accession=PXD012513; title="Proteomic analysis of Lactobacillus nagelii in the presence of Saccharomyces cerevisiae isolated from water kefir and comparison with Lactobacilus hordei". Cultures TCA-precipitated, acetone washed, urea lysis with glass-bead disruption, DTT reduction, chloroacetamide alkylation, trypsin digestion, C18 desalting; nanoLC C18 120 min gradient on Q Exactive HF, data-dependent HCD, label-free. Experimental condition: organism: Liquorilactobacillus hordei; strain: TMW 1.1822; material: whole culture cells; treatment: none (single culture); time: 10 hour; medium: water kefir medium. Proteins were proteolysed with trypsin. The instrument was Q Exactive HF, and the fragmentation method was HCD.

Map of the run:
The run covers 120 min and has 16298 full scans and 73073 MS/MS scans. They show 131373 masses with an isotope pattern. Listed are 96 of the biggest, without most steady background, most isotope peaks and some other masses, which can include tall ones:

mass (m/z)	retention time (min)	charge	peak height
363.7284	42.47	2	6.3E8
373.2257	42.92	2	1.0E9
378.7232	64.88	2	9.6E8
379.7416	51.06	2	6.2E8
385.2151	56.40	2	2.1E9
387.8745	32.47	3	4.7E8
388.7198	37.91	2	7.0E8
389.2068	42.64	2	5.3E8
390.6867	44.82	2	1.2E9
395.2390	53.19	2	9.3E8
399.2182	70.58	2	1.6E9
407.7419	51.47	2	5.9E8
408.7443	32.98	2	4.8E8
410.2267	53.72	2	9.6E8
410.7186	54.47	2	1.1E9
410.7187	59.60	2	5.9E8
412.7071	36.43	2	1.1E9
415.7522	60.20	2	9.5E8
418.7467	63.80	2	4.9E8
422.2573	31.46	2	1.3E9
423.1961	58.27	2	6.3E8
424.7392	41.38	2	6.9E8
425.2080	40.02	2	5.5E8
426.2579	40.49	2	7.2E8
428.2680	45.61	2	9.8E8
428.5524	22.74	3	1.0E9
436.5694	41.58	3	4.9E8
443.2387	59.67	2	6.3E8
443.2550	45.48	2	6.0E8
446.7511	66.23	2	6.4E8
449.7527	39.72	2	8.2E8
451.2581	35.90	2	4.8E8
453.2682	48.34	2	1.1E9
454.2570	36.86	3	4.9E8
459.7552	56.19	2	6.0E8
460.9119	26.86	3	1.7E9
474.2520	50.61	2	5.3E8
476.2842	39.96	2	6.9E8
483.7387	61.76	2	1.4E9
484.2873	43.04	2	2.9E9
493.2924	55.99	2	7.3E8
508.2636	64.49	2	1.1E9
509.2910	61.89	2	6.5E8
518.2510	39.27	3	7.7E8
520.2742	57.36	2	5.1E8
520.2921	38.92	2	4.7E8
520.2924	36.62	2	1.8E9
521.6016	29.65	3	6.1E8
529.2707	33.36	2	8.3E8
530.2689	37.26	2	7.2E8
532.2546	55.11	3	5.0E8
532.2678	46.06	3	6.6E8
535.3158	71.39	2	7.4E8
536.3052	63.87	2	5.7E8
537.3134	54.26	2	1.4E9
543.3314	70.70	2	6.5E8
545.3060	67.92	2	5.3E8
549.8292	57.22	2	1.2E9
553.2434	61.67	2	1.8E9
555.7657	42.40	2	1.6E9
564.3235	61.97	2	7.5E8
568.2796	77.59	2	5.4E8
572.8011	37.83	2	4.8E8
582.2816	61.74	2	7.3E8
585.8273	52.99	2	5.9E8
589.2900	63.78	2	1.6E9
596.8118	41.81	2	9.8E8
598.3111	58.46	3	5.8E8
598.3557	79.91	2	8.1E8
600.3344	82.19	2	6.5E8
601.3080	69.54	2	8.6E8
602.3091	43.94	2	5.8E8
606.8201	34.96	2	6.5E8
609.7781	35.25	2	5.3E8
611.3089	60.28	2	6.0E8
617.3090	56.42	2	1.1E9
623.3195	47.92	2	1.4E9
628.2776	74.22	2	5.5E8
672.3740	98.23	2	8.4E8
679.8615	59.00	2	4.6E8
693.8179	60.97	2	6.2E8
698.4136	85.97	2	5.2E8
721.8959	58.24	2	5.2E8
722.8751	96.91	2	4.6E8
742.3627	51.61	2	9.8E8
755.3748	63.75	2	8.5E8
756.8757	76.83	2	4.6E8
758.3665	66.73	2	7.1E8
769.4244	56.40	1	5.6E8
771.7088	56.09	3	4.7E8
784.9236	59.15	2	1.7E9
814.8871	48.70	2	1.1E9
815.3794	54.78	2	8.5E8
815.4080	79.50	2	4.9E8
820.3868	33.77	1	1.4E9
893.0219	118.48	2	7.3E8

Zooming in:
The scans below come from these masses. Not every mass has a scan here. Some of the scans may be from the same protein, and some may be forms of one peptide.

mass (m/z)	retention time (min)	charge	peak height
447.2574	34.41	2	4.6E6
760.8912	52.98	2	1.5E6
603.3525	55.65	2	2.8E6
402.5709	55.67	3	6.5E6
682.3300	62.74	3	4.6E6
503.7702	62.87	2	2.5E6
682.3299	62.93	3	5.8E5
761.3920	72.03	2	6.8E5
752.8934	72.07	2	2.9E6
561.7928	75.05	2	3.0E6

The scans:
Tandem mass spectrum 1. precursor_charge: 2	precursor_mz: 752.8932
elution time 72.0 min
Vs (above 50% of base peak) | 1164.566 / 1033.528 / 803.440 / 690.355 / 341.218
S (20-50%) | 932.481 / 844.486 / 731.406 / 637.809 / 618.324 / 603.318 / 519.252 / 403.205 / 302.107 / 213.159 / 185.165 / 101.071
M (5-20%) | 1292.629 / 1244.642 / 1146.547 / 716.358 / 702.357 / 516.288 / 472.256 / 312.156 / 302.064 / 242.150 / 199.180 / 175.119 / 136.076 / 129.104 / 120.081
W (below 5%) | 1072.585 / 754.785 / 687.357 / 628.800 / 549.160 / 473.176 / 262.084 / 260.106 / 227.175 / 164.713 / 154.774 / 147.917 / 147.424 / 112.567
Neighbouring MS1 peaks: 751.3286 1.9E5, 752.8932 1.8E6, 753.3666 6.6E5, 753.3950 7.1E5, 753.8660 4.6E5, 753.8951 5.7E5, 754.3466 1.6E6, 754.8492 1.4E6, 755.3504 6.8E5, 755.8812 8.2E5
Best match: VLQMTEISSINNR
Probability correct: 0.99
Other possibilities: n/a
Protein: NAD kinase (nadK, A0A3S6QN07, Liquorilactobacillus hordei)
Fragment matches: y1+ = 175.12; y3+ = 403.21; y4+ = 516.29; y5+ = 603.32; y6+ = 690.36; y7+ = 803.44; y8+ = 932.48; y9+ = 1033.53; y10+ = 1164.57; y11+ = 1292.63; b2+ = 213.16; b3+ = 341.22; b4+ = 472.26; b6+ = 702.36; y10-H2O+ = 1146.55; y11-H2O++ = 637.81; a2+ = 185.17; int LQ = 242.15; int QM = 260.11; imm. Q = 101.07
Probably mixed in: M[+15.9949]NNGDILLVENTR/2 at m/z 752.87, with b2+ = 262.08; y4+ = 519.25; y5+ = 618.32; y6+ = 731.41; y7+ = 844.49

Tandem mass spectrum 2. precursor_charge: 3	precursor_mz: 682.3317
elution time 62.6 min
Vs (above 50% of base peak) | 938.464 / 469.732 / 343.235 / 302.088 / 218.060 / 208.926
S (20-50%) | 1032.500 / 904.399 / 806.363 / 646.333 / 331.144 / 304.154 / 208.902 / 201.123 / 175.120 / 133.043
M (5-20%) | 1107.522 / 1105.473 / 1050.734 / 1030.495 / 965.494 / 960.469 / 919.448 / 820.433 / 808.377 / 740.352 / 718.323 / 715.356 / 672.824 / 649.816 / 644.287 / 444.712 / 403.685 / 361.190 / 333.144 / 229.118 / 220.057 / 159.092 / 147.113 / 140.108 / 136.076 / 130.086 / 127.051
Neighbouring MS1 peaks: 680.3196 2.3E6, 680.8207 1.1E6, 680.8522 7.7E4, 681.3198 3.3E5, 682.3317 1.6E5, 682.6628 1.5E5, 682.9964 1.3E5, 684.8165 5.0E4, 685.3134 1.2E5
Best match: FRGDGLC[+57.0215]ISTPTGSTAYNK
Probability correct: 0.90
Other possibilities: n/a
Protein: NAD kinase (nadK, A0A3S6QN07, Liquorilactobacillus hordei)
Fragment matches: y1+ = 147.11; y7+ = 740.35; y9+ = 938.46; y9++ = 469.73; b6+ = 646.33; b7+ = 806.36; b7++ = 403.69; b8+ = 919.45; b10+ = 1107.52; y1-NH3+ = 130.09; b13-H2O++ = 672.82; int GLC[+57.0215] = 331.14; imm. C(cam) = 133.04; imm. Y = 136.08

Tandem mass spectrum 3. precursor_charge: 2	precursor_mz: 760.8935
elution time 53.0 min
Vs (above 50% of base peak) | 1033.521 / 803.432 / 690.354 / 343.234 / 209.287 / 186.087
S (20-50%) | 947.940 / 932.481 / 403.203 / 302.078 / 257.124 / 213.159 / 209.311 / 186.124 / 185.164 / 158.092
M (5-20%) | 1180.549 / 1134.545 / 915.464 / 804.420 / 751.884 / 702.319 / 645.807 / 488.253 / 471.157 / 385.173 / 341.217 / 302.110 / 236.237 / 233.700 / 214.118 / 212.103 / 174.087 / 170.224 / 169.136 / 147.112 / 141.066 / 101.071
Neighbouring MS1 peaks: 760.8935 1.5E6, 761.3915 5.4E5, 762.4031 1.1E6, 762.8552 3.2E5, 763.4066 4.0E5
Relative to scan 1, this peptide measures about 16.00 Da heavier. Shared peaks include scan 1's b2+, b3+, y3+, y6+, y7+, y8+ and y9+. Moved by the same mass: that scan's b4+ to 488.25, y10+ to 1180.55.
Best match: VLQM[+15.9949]TEISSINNR
Probability correct: 0.99
Other possibilities: n/a
Protein: NAD kinase (nadK, A0A3S6QN07, Liquorilactobacillus hordei)
Fragment matches: y3+ = 403.20; y6+ = 690.35; y7+ = 803.43; y8+ = 932.48; y9+ = 1033.52; y10+ = 1180.55; b2+ = 213.16; b3+ = 341.22; b4+ = 488.25; y1-NH3+ = 158.09; y8-NH3+ = 915.46; y11-H2O++ = 645.81; a2+ = 185.16; precursor-H2O++ = 751.88; imm. Q = 101.07

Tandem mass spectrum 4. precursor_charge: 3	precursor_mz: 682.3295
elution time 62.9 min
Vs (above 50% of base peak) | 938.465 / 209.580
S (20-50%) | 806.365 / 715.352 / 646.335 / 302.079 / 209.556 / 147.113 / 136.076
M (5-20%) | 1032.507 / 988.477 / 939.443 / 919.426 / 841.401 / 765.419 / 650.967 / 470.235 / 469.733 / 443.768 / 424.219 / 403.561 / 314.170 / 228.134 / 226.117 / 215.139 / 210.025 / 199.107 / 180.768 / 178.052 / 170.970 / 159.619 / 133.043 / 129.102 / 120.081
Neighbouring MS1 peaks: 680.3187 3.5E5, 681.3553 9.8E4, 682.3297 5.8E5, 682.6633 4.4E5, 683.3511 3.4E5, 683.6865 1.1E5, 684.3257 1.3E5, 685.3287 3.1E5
The same precursor as scan 2 and at about the same time. Recurring here: that scan's b6+, b7+, y1+, y9+ and y9++.
Best match: FRGDGLC[+57.0215]ISTPTGSTAYNK
Probability correct: 0.90
Other possibilities: n/a
Protein: NAD kinase (nadK, A0A3S6QN07, Liquorilactobacillus hordei)
Fragment matches: y1+ = 147.11; y3+ = 424.22; y8+ = 841.40; y9+ = 938.47; y9++ = 469.73; b6+ = 646.34; b7+ = 806.37; y1-H2O+ = 129.10; b9-H2O+ = 988.48; int TP = 199.11; imm. F = 120.08; imm. C(cam) = 133.04; imm. Y = 136.08; y9++ iso1 = 470.24

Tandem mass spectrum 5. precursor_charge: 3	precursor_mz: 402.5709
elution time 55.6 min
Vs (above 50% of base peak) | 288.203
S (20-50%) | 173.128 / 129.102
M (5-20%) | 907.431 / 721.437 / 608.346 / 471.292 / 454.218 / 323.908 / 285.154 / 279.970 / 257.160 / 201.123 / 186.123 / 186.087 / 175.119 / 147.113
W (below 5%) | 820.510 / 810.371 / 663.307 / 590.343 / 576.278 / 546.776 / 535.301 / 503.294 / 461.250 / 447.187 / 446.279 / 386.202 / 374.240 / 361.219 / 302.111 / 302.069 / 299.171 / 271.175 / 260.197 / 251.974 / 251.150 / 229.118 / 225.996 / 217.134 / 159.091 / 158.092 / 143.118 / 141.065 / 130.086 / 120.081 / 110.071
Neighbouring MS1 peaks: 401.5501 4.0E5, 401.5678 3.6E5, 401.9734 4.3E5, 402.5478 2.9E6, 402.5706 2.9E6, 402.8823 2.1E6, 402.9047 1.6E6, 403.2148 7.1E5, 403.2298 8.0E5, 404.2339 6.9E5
Best match: SLGGAVIHPNLK
Probability correct: 0.99
Other possibilities: n/a
Protein: NAD kinase (nadK, A0A3S6QN07, Liquorilactobacillus hordei)
Fragment matches: y1+ = 147.11; y2+ = 260.20; y3+ = 374.24; y4+ = 471.29; y5+ = 608.35; y6+ = 721.44; y6++ = 361.22; y7+ = 820.51; y8++ = 446.28; y10++ = 503.29; b2+ = 201.12; b5+ = 386.20; y1-H2O+ = 129.10; y1-NH3+ = 130.09; a2+ = 173.13; int GGA = 186.09; int GGAV = 285.15; int LGGA = 299.17; imm. H = 110.07
Probably mixed in: IGKPFSDWQK/3 at m/z 402.55, with y3+ = 461.25; y4+ = 576.28; y5+ = 663.31; y7+ = 907.43

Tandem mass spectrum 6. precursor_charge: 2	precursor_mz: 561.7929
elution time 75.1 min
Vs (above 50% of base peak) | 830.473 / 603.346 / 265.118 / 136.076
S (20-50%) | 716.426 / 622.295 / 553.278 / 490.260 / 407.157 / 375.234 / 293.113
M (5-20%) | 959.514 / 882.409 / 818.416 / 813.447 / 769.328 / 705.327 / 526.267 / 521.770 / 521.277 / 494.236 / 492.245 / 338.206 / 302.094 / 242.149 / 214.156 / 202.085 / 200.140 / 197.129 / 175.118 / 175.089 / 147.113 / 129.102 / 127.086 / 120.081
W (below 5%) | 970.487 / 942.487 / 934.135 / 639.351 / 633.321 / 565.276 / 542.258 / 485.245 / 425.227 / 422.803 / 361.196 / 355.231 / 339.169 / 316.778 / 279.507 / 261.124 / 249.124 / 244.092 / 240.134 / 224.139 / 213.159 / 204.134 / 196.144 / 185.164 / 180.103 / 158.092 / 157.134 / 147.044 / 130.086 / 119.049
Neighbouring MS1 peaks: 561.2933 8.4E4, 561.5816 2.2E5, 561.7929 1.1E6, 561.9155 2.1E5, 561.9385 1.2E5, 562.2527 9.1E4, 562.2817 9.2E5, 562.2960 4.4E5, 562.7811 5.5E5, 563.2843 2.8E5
Best match: YENILDTVR
Probability correct: 0.99
Other possibilities: n/a
Protein: NAD kinase (nadK, A0A3S6QN07, Liquorilactobacillus hordei)
Fragment matches: y1+ = 175.12; y3+ = 375.23; y4+ = 490.26; y5+ = 603.35; y6+ = 716.43; y7+ = 830.47; y8+ = 959.51; b2+ = 293.11; b3+ = 407.16; b5+ = 633.32; y1-NH3+ = 158.09; y7-NH3+ = 813.45; y8-NH3+ = 942.49; a2+ = 265.12; precursor-NH3++ = 553.28; int EN = 244.09; imm. Y = 136.08

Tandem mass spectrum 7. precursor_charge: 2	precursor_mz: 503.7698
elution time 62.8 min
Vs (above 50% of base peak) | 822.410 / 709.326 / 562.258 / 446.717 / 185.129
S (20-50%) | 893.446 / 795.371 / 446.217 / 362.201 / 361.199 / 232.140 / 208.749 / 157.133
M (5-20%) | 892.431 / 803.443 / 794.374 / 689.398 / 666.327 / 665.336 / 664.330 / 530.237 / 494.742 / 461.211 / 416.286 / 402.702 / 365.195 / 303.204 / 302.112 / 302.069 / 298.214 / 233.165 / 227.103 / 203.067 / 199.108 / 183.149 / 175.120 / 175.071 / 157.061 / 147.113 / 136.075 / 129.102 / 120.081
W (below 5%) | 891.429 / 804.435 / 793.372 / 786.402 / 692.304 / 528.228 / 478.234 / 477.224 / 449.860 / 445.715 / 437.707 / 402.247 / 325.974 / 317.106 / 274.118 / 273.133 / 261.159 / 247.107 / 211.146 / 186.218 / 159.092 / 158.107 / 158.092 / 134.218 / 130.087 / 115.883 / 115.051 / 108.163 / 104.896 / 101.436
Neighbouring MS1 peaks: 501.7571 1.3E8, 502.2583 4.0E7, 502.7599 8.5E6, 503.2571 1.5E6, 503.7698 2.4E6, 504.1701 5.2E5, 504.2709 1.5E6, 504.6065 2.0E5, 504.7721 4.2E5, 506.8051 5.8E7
Best match: IAIFTNDGR
Probability correct: 0.99
Other possibilities: n/a
Protein: NAD kinase (nadK, A0A3S6QN07, Liquorilactobacillus hordei)
Fragment matches: y1+ = 175.12; y2+ = 232.14; y4+ = 461.21; y5+ = 562.26; y6+ = 709.33; y7+ = 822.41; y8+ = 893.45; b2+ = 185.13; b3+ = 298.21; y1-NH3+ = 158.09; y6-NH3+ = 692.30; y7-H2O++ = 402.70; a2+ = 157.13; int IF-CO = 233.17; int IF = 261.16; imm. F = 120.08

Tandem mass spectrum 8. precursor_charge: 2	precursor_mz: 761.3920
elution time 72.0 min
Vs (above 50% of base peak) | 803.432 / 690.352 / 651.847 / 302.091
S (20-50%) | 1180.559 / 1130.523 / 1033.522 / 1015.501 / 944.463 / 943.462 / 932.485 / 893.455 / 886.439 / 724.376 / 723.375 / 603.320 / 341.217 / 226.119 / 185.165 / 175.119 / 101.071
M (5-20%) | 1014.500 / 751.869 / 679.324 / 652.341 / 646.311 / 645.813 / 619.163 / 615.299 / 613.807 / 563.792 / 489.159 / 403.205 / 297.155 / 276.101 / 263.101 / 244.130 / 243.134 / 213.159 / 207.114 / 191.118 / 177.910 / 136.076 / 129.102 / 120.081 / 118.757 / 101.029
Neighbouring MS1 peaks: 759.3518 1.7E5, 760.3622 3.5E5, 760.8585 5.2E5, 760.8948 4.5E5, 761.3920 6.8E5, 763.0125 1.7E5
Best match: VLQM[+15.9949]TEISSINNR isolated at M+1
Probability correct: 0.99
Other possibilities: n/a
Protein: NAD kinase (nadK, A0A3S6QN07, Liquorilactobacillus hordei)
Fragment matches: y1+ = 175.12; y3+ = 403.21; y5+ = 603.32; y6+ = 690.35; y7+ = 803.43; y8+ = 932.49; y9+ = 1033.52; y10+ = 1180.56; b2+ = 213.16; b3+ = 341.22; y9-H2O+ = 1015.50; y11-H2O++ = 645.81; a2+ = 185.17; int EI = 243.13; int QM[+15.9949] = 276.10; imm. Q = 101.07; y11-H2O++ iso1 = 646.31

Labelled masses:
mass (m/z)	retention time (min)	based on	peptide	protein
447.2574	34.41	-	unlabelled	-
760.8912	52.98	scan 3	VLQM[+15.9949]TEISSINNR	nadK
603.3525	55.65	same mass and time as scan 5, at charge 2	SLGGAVIHPNLK	nadK
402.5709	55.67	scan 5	SLGGAVIHPNLK	nadK
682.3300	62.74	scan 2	FRGDGLC[+57.0215]ISTPTGSTAYNK	nadK
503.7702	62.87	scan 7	IAIFTNDGR	nadK
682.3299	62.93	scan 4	FRGDGLC[+57.0215]ISTPTGSTAYNK	nadK
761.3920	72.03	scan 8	VLQM[+15.9949]TEISSINNR isolated at M+1	nadK
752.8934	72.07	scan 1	VLQMTEISSINNR	nadK
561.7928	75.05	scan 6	YENILDTVR	nadK

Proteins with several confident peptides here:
- Scans 1, 2, 3, 4, 5, 6, 7 and 8: 5 peptides of NAD kinase (nadK, A0A3S6QN07, Liquorilactobacillus hordei). These scans cover residues 3-11, 55-63 and 147-190 of its 268 residues.